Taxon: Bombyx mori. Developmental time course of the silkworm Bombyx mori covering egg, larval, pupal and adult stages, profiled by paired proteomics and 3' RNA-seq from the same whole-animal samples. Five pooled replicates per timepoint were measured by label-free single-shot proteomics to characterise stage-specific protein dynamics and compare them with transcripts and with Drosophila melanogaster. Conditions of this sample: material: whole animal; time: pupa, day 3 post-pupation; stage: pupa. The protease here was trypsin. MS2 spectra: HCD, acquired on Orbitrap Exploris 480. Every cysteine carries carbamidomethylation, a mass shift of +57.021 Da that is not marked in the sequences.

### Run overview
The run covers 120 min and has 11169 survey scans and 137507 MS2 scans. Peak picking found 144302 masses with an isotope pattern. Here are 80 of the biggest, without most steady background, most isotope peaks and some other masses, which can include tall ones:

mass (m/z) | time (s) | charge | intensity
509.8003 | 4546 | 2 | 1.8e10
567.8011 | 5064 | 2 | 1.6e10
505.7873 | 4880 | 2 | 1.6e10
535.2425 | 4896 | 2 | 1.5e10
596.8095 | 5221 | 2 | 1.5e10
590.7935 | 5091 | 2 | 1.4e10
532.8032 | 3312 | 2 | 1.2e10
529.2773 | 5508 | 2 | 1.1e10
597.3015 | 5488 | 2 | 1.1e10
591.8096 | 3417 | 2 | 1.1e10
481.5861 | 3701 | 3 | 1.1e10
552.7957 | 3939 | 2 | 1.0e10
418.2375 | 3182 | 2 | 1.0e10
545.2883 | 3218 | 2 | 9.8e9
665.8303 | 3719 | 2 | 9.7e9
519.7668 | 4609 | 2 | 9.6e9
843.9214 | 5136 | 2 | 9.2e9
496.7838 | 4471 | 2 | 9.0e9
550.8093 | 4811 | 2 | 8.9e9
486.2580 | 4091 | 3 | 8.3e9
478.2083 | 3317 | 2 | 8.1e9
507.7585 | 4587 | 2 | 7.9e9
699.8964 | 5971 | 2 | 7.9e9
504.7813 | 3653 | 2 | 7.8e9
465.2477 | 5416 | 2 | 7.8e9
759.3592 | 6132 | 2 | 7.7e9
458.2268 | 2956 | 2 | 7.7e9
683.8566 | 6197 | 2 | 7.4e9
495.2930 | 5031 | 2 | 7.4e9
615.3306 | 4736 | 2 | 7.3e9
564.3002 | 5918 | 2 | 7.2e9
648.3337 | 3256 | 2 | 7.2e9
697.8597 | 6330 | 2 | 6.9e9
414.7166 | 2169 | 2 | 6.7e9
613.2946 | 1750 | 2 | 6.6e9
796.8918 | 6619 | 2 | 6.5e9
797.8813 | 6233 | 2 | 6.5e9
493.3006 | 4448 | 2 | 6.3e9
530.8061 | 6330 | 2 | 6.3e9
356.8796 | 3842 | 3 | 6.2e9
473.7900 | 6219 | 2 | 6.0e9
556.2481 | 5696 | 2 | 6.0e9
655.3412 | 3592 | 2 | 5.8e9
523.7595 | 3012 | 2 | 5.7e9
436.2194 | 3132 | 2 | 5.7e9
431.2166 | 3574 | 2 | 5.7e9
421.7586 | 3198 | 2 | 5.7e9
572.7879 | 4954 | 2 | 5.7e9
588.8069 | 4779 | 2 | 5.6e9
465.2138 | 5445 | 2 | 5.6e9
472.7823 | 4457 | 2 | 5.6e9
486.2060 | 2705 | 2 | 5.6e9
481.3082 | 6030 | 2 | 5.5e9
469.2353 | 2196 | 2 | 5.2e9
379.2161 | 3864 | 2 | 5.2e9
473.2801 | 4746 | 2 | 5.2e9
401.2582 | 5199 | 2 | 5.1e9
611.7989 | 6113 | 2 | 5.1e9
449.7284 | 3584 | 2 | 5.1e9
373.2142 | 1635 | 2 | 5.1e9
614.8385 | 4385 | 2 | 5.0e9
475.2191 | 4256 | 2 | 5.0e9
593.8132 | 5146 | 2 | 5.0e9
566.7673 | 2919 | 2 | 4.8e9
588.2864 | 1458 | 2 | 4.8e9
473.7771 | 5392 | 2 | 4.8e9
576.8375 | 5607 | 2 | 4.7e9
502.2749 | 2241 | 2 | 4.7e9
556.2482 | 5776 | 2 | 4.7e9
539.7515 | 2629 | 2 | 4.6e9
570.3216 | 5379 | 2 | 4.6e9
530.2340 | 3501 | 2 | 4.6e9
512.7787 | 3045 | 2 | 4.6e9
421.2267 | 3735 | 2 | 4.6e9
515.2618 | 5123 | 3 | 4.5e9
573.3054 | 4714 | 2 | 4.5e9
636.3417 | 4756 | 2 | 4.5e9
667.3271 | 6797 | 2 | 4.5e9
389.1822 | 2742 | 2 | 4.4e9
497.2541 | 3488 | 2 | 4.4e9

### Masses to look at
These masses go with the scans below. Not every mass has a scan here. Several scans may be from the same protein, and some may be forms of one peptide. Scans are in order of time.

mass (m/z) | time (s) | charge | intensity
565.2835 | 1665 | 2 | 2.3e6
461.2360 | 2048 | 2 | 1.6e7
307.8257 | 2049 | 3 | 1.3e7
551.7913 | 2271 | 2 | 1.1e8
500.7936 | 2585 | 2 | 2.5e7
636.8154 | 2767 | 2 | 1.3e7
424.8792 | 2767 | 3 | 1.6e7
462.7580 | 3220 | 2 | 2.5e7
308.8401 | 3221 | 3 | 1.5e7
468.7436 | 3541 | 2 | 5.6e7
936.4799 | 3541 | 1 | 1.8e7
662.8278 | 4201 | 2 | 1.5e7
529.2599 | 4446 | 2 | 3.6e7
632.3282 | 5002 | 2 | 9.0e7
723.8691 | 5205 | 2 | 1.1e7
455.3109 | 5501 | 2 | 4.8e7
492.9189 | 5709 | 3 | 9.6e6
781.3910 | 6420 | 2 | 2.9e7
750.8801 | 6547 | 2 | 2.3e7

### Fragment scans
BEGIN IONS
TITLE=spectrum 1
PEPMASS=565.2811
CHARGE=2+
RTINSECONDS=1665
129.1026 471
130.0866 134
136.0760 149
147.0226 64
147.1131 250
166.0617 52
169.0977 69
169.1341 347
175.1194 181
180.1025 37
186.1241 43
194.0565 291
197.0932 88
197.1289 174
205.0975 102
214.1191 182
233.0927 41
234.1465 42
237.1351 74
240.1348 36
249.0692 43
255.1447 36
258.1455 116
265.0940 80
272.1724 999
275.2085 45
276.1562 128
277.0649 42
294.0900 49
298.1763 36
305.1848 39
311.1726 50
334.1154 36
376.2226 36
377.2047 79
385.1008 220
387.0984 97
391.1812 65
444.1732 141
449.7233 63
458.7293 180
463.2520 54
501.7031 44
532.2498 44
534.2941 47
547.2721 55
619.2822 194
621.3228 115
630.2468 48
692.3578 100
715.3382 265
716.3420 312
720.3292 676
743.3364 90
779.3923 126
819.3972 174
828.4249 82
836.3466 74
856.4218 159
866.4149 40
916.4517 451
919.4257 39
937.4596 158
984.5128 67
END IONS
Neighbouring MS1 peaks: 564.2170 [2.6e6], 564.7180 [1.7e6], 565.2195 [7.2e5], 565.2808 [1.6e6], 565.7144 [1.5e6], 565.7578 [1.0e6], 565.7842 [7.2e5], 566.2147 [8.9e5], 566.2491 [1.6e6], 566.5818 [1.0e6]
Call: VNPVTSENNR (prob. 90%)
From: Beta-ketoacyl synthase-like N-terminal domain-containing protein (A0A8R2R2V5)
Annotated peaks:
m/z 175.12: y1+
m/z 186.12: a2+
m/z 197.09: b2-NH3+
m/z 214.12: b2+
m/z 298.18: PVT internal
m/z 311.17: b3+
m/z 449.72: y8-H2O++
m/z 458.73: y8++
m/z 532.25: y4+
m/z 619.28: y5+
m/z 720.33: y6+
m/z 819.40: y7+
m/z 916.45: y8+

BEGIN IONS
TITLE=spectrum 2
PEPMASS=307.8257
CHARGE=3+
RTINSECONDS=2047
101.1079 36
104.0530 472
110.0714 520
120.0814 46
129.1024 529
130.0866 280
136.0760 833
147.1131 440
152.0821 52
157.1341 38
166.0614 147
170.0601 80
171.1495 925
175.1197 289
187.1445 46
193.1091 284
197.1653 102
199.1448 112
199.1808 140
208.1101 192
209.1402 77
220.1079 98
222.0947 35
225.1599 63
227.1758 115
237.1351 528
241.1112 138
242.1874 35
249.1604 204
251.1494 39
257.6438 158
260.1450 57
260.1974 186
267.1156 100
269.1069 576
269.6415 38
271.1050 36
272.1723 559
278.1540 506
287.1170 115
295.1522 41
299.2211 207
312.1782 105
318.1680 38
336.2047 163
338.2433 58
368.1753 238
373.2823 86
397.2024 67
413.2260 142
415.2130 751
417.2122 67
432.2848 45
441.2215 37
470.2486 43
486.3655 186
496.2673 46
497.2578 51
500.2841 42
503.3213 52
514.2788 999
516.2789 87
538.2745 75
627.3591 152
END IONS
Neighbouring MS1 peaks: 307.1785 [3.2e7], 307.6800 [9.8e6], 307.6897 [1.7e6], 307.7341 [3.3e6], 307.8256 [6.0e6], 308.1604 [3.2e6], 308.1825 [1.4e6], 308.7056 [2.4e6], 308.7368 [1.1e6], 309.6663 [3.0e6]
Call: MYLTTHR (prob. 99%)
From: Vacuolar protein-sorting-associated protein 36 (A0A8R2AUY3)
Annotated peaks:
m/z 104.05: M immonium
m/z 110.07: H immonium
m/z 136.08: Y immonium
m/z 175.12: y1+
m/z 257.64: y4++
m/z 267.12: a2+
m/z 295.15: y2-NH3+
m/z 312.18: y2+
m/z 413.23: y3+
m/z 496.27: y4-H2O+
m/z 514.28: y4+
m/z 627.36: y5+

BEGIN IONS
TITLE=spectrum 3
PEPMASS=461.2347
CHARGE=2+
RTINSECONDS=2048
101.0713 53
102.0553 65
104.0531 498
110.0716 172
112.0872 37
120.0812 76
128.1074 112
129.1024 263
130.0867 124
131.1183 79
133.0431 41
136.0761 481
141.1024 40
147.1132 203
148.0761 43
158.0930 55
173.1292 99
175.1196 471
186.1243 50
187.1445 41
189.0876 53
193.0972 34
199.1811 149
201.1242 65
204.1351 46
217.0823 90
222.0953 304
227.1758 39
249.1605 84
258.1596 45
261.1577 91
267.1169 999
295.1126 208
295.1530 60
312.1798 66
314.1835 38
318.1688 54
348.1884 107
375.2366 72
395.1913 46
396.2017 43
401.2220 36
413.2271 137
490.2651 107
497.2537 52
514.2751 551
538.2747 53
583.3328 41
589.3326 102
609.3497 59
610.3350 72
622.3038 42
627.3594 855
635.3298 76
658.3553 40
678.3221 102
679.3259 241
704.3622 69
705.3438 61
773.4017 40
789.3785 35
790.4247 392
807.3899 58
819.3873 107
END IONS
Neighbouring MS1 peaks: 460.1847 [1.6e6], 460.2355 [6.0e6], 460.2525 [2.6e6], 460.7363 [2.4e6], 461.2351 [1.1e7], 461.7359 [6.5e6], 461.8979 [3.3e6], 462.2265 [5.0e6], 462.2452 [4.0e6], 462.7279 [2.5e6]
The same neutral mass as scan 2, at another charge and at about the same time. The peaks in common include that scan's y1+, y2+, y3+, y4+ and y5+.
Call: MYLTTHR (prob. 99%)
From: Vacuolar protein-sorting-associated protein 36 (A0A8R2AUY3)
Annotated peaks:
m/z 104.05: M immonium
m/z 110.07: H immonium
m/z 112.09: R-NH3 immonium
m/z 136.08: Y immonium
m/z 158.09: y1-NH3+
m/z 175.12: y1+
m/z 267.12: a2+
m/z 295.11: b2+
m/z 295.15: y2-NH3+
m/z 312.18: y2+
m/z 314.18: y5++
m/z 396.20: y3-NH3+
m/z 413.23: y3+
m/z 497.25: y4-NH3+
m/z 514.28: y4+
m/z 609.35: y5-H2O+
m/z 610.34: y5-NH3+
m/z 627.36: y5+
m/z 773.40: y6-NH3+
m/z 790.42: y6+

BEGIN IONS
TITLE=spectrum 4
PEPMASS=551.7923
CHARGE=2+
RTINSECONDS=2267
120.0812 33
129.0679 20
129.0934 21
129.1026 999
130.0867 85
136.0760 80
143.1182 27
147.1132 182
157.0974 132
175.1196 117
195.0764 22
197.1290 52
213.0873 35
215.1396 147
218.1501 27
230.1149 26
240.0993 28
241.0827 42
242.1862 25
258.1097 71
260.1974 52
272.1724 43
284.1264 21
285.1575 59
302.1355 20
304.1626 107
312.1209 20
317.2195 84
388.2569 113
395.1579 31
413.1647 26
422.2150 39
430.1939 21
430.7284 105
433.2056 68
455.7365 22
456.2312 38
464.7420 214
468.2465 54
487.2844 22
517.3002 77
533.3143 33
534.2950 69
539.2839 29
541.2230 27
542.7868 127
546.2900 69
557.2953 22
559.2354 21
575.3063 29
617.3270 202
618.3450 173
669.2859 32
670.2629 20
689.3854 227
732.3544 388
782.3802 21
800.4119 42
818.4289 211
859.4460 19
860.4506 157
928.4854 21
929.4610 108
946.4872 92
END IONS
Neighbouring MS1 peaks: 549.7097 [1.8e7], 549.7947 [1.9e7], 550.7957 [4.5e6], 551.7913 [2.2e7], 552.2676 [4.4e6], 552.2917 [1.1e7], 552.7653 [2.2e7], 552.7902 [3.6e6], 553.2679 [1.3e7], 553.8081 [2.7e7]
Call: GVQEATEAGIK (prob. 99%)
From: Methionine aminopeptidase 2 (A0A8R2AKR1)
Annotated peaks:
m/z 129.07: AG internal
m/z 129.10: a2+
m/z 130.09: y1-NH3+
m/z 147.11: y1+
m/z 157.10: b2+
m/z 230.11: QE-CO internal
m/z 240.10: QE-H2O internal
m/z 242.19: y2-H2O+
m/z 258.11: QE internal
m/z 260.20: y2+
m/z 284.13: EAT-H2O internal
m/z 285.16: b3+
m/z 302.14: EAT internal
m/z 317.22: y3+
m/z 388.26: y4+
m/z 430.19: QEAT internal
m/z 464.74: y9-H2O++
m/z 517.30: y5+
m/z 542.79: p-H2O++
m/z 618.35: y6+
m/z 689.39: y7+
m/z 800.41: y8-H2O+
m/z 818.43: y8+
m/z 928.49: y9-H2O+
m/z 929.46: y9-NH3+
m/z 946.49: y9+

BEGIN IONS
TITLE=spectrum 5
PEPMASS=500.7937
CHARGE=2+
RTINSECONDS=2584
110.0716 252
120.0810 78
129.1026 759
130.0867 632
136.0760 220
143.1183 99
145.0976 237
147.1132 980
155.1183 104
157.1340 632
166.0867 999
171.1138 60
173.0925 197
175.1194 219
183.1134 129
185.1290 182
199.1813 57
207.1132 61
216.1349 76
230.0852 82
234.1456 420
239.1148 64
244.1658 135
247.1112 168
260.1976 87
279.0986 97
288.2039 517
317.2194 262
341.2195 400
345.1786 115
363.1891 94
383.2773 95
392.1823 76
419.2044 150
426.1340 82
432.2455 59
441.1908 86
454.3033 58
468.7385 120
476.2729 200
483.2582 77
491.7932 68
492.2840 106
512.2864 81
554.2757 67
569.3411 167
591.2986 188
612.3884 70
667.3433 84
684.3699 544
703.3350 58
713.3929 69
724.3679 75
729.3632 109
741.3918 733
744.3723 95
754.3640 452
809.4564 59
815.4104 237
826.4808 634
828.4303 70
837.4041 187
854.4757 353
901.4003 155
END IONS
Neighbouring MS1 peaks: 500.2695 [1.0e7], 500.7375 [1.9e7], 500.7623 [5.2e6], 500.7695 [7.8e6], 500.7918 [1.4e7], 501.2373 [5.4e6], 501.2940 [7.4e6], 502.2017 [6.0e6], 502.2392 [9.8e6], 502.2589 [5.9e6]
Call: RLIGEDGLK (prob. 99%)
From: Methionine aminopeptidase 2 (A0A8R2AKR1)
Annotated peaks:
m/z 129.10: y1-H2O+
m/z 130.09: y1-NH3+
m/z 147.11: y1+
m/z 260.20: y2+
m/z 317.22: y3+
m/z 383.28: b3+
m/z 432.25: y4+
m/z 491.79: p-H2O++
m/z 492.28: p-NH3++
m/z 569.34: b5+
m/z 667.34: b6-NH3+
m/z 684.37: b6+
m/z 713.39: a7+
m/z 724.37: b7-NH3+
m/z 741.39: b7+
m/z 826.48: a8+
m/z 854.48: b8+
Probably mixed in: VM[Oxidation]YDLESK/2 at m/z 500.74, with y2+ 234.15, b2+ 247.11, y3+ 363.19, y4+ 476.27, y5+ 591.30, y6+ 754.36, y7+ 901.40

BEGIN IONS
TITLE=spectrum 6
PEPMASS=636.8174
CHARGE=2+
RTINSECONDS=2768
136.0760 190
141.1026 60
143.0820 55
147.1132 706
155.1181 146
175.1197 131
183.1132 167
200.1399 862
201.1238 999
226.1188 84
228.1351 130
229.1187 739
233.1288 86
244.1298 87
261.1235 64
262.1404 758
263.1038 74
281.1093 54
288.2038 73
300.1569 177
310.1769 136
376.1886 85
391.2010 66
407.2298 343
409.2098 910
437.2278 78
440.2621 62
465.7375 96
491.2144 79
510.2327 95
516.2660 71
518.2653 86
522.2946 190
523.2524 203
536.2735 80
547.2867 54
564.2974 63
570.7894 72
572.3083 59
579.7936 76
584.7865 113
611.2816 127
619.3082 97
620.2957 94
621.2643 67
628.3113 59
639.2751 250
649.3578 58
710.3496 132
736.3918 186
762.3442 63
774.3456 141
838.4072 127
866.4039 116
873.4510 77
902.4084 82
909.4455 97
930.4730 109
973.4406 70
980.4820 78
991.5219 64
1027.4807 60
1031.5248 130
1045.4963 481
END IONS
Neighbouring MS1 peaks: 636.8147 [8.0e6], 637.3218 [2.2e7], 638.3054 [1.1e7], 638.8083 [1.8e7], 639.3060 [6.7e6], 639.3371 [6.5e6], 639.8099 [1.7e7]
Call: NLN[Deamidated]GHSIEPYK (prob. 99%)
From: Methionine aminopeptidase 2 (A0A8R2AKR1)
Annotated peaks:
m/z 136.08: Y immonium
m/z 147.11: y1+
m/z 200.14: a2+
m/z 228.14: b2+
m/z 310.18: y2+
m/z 407.23: y3+
m/z 437.23: y7++
m/z 465.74: y8++
m/z 518.27: y4-H2O+
m/z 523.25: y9++
m/z 536.27: y4+
m/z 570.79: y10-H2O++
m/z 579.79: y10++
m/z 649.36: y5+
m/z 736.39: y6+
m/z 838.41: a8+
m/z 866.40: b8+
m/z 873.45: y7+
m/z 930.47: y8+
m/z 1027.48: y9-H2O+
m/z 1045.50: y9+

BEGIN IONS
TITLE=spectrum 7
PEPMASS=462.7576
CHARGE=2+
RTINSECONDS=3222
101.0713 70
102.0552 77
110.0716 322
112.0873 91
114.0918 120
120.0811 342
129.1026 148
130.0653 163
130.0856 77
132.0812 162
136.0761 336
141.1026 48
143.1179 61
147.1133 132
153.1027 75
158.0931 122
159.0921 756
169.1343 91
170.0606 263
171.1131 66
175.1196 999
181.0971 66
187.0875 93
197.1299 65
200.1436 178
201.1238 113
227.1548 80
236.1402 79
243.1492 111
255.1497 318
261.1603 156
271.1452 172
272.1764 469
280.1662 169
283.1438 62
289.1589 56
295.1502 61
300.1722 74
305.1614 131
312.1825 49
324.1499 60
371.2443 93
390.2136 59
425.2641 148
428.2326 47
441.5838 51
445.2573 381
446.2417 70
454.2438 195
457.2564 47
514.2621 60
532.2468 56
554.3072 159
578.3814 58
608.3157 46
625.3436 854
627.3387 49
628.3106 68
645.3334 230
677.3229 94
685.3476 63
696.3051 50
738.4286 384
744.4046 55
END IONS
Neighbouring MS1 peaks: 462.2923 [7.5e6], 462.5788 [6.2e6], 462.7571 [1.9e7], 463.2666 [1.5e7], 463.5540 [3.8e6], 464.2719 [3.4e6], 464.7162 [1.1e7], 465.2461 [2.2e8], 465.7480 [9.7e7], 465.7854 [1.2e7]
Call: WLAELHR (prob. 99%)
From: Glycogen debranching enzyme (A0A8R2R4E8)
Annotated peaks:
m/z 102.06: E immonium
m/z 110.07: H immonium
m/z 112.09: R-NH3 immonium
m/z 158.09: y1-NH3+
m/z 159.09: W immonium
m/z 175.12: y1+
m/z 272.18: a2+
m/z 295.15: y2-NH3+
m/z 300.17: b2+
m/z 312.18: y2+
m/z 425.26: y3+
m/z 454.24: p-NH3++
m/z 554.31: y4+
m/z 608.32: y5-NH3+
m/z 625.34: y5+
m/z 738.43: y6+

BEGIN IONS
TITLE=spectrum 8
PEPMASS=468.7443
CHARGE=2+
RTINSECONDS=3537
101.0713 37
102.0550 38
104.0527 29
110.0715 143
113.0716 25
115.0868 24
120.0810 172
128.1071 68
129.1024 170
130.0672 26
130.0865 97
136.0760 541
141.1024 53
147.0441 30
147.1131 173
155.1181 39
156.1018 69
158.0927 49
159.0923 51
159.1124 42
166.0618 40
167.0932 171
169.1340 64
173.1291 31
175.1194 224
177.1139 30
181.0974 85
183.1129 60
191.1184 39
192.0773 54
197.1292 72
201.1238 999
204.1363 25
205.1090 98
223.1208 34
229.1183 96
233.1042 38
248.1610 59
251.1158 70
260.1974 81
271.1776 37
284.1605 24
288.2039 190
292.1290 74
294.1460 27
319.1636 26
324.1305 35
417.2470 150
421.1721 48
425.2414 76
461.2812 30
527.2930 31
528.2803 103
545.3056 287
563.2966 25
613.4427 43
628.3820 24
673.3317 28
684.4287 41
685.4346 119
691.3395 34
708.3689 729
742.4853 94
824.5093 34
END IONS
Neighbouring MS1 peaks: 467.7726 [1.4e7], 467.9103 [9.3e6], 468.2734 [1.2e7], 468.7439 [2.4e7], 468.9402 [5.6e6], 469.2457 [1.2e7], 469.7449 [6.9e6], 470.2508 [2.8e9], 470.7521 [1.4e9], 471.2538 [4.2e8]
Call: DIYQEIR (prob. 90%)
From: Methionine aminopeptidase 2 (A0A8R2AKR1)
Annotated peaks:
m/z 101.07: Q immonium
m/z 102.06: E immonium
m/z 136.08: Y immonium
m/z 158.09: y1-NH3+
m/z 175.12: y1+
m/z 201.12: a2+
m/z 229.12: b2+
m/z 271.18: y2-NH3+
m/z 288.20: y2+
m/z 292.13: YQ internal
m/z 417.25: y3+
m/z 421.17: YQE internal
m/z 527.29: y4-H2O+
m/z 528.28: y4-NH3+
m/z 545.31: y4+
m/z 691.34: y5-NH3+
m/z 708.37: y5+

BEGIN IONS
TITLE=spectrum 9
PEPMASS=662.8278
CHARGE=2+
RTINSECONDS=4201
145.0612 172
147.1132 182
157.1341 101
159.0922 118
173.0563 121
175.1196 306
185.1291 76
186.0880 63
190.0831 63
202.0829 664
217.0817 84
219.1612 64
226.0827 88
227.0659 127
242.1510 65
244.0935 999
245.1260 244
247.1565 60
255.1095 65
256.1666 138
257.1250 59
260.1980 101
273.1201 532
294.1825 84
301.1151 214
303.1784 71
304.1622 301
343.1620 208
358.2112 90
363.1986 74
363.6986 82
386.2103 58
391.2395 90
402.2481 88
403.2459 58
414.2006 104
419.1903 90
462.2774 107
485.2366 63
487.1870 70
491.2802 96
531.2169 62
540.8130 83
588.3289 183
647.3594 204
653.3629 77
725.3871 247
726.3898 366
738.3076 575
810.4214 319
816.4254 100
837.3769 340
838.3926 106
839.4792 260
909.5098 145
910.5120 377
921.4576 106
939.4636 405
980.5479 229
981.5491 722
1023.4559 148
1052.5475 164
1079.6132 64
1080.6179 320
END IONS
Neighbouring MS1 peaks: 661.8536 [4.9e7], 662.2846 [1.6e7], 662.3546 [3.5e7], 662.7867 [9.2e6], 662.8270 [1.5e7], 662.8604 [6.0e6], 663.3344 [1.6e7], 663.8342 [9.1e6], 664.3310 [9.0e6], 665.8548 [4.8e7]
Call: SGGAIEYGQAMLK (prob. 90%)
From: Vacuolar protein-sorting-associated protein 36 (A0A8R2AUY3)
Annotated peaks:
m/z 145.06: b2+
m/z 147.11: y1+
m/z 186.09: GGA internal
m/z 202.08: b3+
m/z 242.15: GAI internal
m/z 245.13: a4+
m/z 255.11: b4-H2O+
m/z 257.13: GQA internal
m/z 260.20: y2+
m/z 273.12: b4+
m/z 391.24: y3+
m/z 462.28: y4+
m/z 647.36: y6+
m/z 810.42: y7+
m/z 921.46: y8-H2O+
m/z 939.46: y8+
m/z 1052.55: y9+
Probably mixed in: GDQWVGFDDER/2 at m/z 662.29, with b2+ 173.06, y1+ 175.12, b3+ 301.12, y2+ 304.16, y3+ 419.19, y6+ 738.31, y7+ 837.38, y8+ 1023.46

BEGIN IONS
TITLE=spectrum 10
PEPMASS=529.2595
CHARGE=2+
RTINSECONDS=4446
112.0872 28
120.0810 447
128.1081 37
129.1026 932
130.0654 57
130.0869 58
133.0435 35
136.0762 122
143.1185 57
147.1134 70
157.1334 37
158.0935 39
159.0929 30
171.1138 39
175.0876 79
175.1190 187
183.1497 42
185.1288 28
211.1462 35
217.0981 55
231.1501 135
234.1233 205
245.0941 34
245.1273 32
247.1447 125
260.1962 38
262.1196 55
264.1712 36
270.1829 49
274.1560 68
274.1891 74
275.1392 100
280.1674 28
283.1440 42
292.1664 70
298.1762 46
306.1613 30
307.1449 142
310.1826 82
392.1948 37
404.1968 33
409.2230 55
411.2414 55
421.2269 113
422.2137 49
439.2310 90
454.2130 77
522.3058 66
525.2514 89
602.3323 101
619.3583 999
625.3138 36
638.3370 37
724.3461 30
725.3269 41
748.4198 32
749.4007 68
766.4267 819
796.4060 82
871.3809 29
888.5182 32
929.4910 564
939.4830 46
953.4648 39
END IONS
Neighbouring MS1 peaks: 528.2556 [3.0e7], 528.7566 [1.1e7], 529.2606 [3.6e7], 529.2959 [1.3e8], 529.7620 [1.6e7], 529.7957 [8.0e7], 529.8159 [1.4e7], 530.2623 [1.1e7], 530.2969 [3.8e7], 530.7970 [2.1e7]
Call: NFGTLAFCK (prob. 99%)
From: Methionine aminopeptidase 2 (A0A8R2AKR1)
Annotated peaks:
m/z 120.08: F immonium
m/z 129.10: y1-H2O+
m/z 130.09: y1-NH3+
m/z 133.04: C(cam) immonium
m/z 147.11: y1+
m/z 234.12: a2+
m/z 245.09: b2-NH3+
m/z 262.12: b2+
m/z 307.14: y2+
m/z 454.21: y3+
m/z 525.25: y4+
m/z 638.34: y5+
m/z 796.41: y7+
Probably mixed in: KYFPLSFR/2 at m/z 529.29, with y1+ 175.12, b2+ 292.17, y3+ 409.22, y4+ 522.31, y5+ 619.36, y6+ 766.43, y7+ 929.49

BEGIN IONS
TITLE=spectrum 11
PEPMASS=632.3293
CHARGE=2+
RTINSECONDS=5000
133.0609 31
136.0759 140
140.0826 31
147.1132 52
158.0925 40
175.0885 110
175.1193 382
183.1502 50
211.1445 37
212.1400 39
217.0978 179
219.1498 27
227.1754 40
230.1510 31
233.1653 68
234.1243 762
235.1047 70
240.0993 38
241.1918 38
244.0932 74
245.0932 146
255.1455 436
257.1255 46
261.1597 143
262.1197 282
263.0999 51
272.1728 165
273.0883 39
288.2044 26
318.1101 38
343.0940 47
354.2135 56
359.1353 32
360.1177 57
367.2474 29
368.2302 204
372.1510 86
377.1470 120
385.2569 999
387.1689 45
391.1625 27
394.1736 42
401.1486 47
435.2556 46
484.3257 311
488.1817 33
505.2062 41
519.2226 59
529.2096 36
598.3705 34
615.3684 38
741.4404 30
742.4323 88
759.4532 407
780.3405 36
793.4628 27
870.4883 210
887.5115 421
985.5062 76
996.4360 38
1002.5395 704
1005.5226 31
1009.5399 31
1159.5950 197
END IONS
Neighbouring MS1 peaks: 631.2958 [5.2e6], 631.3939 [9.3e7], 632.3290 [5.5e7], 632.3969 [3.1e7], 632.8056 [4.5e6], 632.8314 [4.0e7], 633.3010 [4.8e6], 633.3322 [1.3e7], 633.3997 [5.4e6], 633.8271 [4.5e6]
Call: NFDQQFVPLR (prob. 99%)
From: Methionine aminopeptidase 2 (A0A8R2AKR1)
Annotated peaks:
m/z 158.09: y1-NH3+
m/z 175.12: y1+
m/z 183.15: PL-CO internal
m/z 211.14: PL internal
m/z 234.12: a2+
m/z 244.09: DQ internal
m/z 245.09: b2-NH3+
m/z 257.13: QQ internal
m/z 262.12: b2+
m/z 288.20: y2+
m/z 359.14: b3-H2O+
m/z 360.12: b3-NH3+
m/z 367.25: y3-H2O+
m/z 368.23: y3-NH3+
m/z 372.15: DQQ internal
m/z 377.15: b3+
m/z 385.26: y3+
m/z 391.16: FDQ internal
m/z 484.33: y4+
m/z 488.18: b4-NH3+
m/z 505.21: b4+
m/z 519.22: FDQQ internal
m/z 742.43: y6-NH3+
m/z 759.45: y6+
m/z 780.34: b6+
m/z 870.49: y7-NH3+
m/z 887.51: y7+
m/z 985.51: y8-NH3+
m/z 1002.54: y8+

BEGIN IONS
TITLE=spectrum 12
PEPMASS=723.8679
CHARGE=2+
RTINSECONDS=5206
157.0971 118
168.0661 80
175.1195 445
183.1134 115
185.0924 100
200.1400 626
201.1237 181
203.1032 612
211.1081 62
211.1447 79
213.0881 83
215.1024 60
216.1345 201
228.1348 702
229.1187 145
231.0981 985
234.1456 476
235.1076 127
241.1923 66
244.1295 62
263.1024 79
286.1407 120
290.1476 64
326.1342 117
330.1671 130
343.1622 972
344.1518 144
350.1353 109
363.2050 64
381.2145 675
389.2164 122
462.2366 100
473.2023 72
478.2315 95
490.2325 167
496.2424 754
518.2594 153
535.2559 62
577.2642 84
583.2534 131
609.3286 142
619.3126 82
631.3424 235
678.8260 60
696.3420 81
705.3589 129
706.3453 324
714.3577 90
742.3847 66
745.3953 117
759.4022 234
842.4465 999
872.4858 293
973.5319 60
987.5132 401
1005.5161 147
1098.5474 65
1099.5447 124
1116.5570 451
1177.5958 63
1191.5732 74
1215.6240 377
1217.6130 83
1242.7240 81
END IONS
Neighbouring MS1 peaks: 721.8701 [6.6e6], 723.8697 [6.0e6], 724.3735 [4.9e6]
Call: GVVDAYPPLCDIK (prob. 90%)
From: Methionine aminopeptidase 2 (A0A8R2AKR1)
Annotated peaks:
m/z 157.10: b2+
m/z 535.26: y4+
m/z 745.40: y6+
m/z 842.45: y7+
m/z 1005.52: y8+
m/z 1191.57: y10+

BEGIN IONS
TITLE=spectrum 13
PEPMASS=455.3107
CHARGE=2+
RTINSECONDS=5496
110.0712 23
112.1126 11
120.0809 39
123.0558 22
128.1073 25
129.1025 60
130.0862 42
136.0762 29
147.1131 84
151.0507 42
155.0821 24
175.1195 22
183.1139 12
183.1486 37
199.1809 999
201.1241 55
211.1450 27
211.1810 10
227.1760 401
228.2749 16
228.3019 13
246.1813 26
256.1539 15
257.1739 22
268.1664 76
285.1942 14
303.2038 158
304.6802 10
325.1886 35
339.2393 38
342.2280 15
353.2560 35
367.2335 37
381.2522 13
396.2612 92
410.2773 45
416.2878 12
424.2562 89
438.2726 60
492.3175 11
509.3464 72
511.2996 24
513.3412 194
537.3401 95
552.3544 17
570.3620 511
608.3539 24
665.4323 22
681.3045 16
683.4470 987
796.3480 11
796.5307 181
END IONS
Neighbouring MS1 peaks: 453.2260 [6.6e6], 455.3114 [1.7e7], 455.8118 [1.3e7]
Call: LLLGPLGVK (prob. 99%)
From: Glycogen debranching enzyme (A0A8R2R4E8)
Annotated peaks:
m/z 129.10: y1-H2O+
m/z 130.09: y1-NH3+
m/z 147.11: y1+
m/z 155.08: GP internal
m/z 183.15: PL-CO internal
m/z 199.18: a2+
m/z 211.15: PL internal
m/z 227.18: b2+
m/z 246.18: y2+
m/z 257.17: y5++
m/z 268.17: LGP internal
m/z 285.19: y3-H2O+
m/z 303.20: y3+
m/z 325.19: GPLG internal
m/z 342.23: y7++
m/z 367.23: PLGV internal
m/z 381.25: LLGP internal
m/z 416.29: y4+
m/z 513.34: y5+
m/z 570.36: y6+
m/z 683.45: y7+
m/z 796.53: y8+

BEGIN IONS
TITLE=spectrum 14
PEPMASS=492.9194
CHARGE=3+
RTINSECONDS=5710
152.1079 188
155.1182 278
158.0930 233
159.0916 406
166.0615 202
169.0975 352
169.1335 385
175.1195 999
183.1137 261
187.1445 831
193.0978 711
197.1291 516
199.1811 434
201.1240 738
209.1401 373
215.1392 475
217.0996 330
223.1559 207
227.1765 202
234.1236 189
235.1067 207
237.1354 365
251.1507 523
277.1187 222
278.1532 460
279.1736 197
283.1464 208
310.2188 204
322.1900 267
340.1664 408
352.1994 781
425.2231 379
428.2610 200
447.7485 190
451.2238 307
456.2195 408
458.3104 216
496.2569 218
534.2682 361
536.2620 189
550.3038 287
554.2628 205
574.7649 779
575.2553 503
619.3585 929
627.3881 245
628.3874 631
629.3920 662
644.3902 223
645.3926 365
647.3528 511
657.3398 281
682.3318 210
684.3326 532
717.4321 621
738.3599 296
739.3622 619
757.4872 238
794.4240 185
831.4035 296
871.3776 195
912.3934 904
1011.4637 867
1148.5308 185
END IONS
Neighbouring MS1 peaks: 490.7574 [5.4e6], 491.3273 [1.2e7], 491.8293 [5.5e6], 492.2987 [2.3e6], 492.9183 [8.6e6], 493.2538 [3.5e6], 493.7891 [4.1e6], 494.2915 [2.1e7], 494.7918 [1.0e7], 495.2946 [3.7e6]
Call: unassigned

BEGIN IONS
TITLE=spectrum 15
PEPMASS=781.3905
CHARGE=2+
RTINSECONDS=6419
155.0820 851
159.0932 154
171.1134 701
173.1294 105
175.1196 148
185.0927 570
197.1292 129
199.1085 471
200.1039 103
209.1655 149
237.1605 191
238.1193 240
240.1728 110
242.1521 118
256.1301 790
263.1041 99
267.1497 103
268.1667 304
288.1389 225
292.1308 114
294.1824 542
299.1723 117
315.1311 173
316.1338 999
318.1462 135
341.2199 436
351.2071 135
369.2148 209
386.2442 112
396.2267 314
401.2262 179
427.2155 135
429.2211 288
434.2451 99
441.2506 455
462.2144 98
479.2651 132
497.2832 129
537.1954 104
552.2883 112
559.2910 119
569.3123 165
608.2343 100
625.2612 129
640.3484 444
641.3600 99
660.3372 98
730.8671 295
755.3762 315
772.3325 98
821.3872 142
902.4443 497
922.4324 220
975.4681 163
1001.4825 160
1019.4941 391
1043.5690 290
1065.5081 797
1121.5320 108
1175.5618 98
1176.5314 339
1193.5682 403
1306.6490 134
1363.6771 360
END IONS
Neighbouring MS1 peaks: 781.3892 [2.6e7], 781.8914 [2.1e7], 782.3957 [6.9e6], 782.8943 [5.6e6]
Call: TPGLQYFDAQFFK (prob. 99%)
From: Beta-ketoacyl synthase-like N-terminal domain-containing protein (A0A8R2R2V5)
Annotated peaks:
m/z 155.08: PG internal
m/z 171.11: a2+
m/z 199.11: b2+
m/z 200.10: AQ internal
m/z 238.12: b3-H2O+
m/z 242.15: LQ internal
m/z 256.13: b3+
m/z 263.10: FD internal
m/z 268.17: PGL internal
m/z 292.13: QY internal
m/z 294.18: y2+
m/z 299.17: GLQ internal
m/z 315.13: DAQ internal
m/z 341.22: a4+
m/z 351.21: b4-H2O+
m/z 369.21: b4+
m/z 396.23: PGLQ internal
m/z 441.25: y3+
m/z 479.27: b5-H2O+
m/z 552.29: y4-NH3+
m/z 559.29: PGLQY internal
m/z 569.31: y4+
m/z 640.35: y5+
m/z 660.34: b6+
m/z 730.87: y12++
m/z 755.38: y6+
m/z 902.44: y7+
m/z 922.43: b8+
m/z 975.47: b9-H2O+
m/z 1065.51: y8+
m/z 1121.53: b10+
m/z 1175.56: y9-H2O+
m/z 1176.53: y9-NH3+
m/z 1193.57: y9+
m/z 1306.65: y10+
m/z 1363.68: y11+

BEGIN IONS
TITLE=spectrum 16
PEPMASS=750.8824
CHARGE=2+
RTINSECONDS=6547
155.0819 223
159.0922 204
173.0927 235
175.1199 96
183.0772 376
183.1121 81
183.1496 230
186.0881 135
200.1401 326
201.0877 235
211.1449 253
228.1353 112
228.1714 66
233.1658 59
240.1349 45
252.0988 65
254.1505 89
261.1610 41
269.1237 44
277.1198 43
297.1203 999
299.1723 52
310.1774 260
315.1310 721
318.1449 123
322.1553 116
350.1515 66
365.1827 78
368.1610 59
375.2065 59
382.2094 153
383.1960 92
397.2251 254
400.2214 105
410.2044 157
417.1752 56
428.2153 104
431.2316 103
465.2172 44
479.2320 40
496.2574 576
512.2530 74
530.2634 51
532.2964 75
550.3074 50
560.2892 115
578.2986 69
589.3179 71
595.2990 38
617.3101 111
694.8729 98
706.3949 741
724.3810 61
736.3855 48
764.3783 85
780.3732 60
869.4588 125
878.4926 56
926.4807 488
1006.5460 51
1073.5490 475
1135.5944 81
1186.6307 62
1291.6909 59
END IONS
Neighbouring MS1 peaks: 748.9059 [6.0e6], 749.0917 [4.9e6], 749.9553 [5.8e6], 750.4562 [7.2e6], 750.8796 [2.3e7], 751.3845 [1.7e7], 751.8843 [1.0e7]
Call: EANLFGYPIWYK (prob. 99%)
From: Saposin B-type domain-containing protein (A0A8R2DM91)
Annotated peaks:
m/z 159.09: W immonium
m/z 173.09: a2+
m/z 183.08: b2-H2O+
m/z 183.15: PI-CO internal
m/z 186.09: AN internal
m/z 200.14: NL-CO internal
m/z 201.09: b2+
m/z 211.14: PI internal
m/z 228.14: NL internal
m/z 233.17: LF-CO internal
m/z 261.16: LF internal
m/z 297.12: b3-H2O+
m/z 299.17: ANL internal
m/z 310.18: y2+
m/z 315.13: b3+
m/z 318.14: GYP internal
m/z 322.16: WY-CO internal
m/z 350.15: WY internal
m/z 368.16: FGY internal
m/z 375.21: NLF internal
m/z 397.23: PIW internal
m/z 400.22: a4+
m/z 410.20: b4-H2O+
m/z 428.22: b4+
m/z 431.23: GYPI internal
m/z 465.22: FGYP internal
m/z 479.23: y3-NH3+
m/z 496.26: y3+
m/z 560.29: YPIW internal
m/z 706.39: y5+
m/z 869.46: y6+
m/z 926.48: y7+
m/z 1073.55: y8+
m/z 1186.63: y9+

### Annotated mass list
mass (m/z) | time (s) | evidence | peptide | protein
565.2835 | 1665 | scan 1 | VNPVTSENNR | Beta-ketoacyl synthase-like N-terminal domain-containing protein (A0A8R2R2V5)
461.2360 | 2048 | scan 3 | MYLTTHR | Vacuolar protein-sorting-associated protein 36 (A0A8R2AUY3)
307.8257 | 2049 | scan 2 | MYLTTHR | Vacuolar protein-sorting-associated protein 36 (A0A8R2AUY3)
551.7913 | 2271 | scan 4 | GVQEATEAGIK | Methionine aminopeptidase 2 (A0A8R2AKR1)
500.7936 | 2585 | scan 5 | RLIGEDGLK | Methionine aminopeptidase 2 (A0A8R2AKR1)
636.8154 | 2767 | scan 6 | NLN[Deamidated]GHSIEPYK | Methionine aminopeptidase 2 (A0A8R2AKR1)
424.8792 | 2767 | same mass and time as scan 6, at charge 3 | NLN[Deamidated]GHSIEPYK | Methionine aminopeptidase 2 (A0A8R2AKR1)
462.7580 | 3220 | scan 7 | WLAELHR | Glycogen debranching enzyme (A0A8R2R4E8)
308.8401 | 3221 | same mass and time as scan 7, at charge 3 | WLAELHR | Glycogen debranching enzyme (A0A8R2R4E8)
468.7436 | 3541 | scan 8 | DIYQEIR | Methionine aminopeptidase 2 (A0A8R2AKR1)
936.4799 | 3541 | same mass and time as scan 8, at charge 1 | DIYQEIR | Methionine aminopeptidase 2 (A0A8R2AKR1)
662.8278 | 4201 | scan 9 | SGGAIEYGQAMLK | Vacuolar protein-sorting-associated protein 36 (A0A8R2AUY3)
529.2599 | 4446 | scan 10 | NFGTLAFCK | Methionine aminopeptidase 2 (A0A8R2AKR1)
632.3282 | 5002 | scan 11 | NFDQQFVPLR | Methionine aminopeptidase 2 (A0A8R2AKR1)
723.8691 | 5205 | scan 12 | GVVDAYPPLCDIK | Methionine aminopeptidase 2 (A0A8R2AKR1)
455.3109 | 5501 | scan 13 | LLLGPLGVK | Glycogen debranching enzyme (A0A8R2R4E8)
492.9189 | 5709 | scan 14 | not assigned | -
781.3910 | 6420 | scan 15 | TPGLQYFDAQFFK | Beta-ketoacyl synthase-like N-terminal domain-containing protein (A0A8R2R2V5)
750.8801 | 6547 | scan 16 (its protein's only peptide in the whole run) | EANLFGYPIWYK | Saposin B-type domain-containing protein (A0A8R2DM91) (rests on one peptide)

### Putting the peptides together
- Scans 1 and 15: 2 peptides of Beta-ketoacyl synthase-like N-terminal domain-containing protein (A0A8R2R2V5). These scans cover residues 49-58 and 73-85 of its 153 residues.
- Scans 2, 3 and 9: 2 peptides of Vacuolar protein-sorting-associated protein 36 (A0A8R2AUY3). These scans cover residues 47-53 and 114-126 of its 293 residues.
- Scans 4, 5, 6, 8, 10, 11 and 12: 7 peptides of Methionine aminopeptidase 2 (A0A8R2AKR1). These scans cover residues 153-159, 195-203, 268-278, 316-326, 375-384, 398-406 and 428-440 of its 467 residues.
- Scans 7 and 13: 2 peptides of Glycogen debranching enzyme (A0A8R2R4E8). These scans cover residues 1340-1346 and 1451-1459 of its 1585 residues.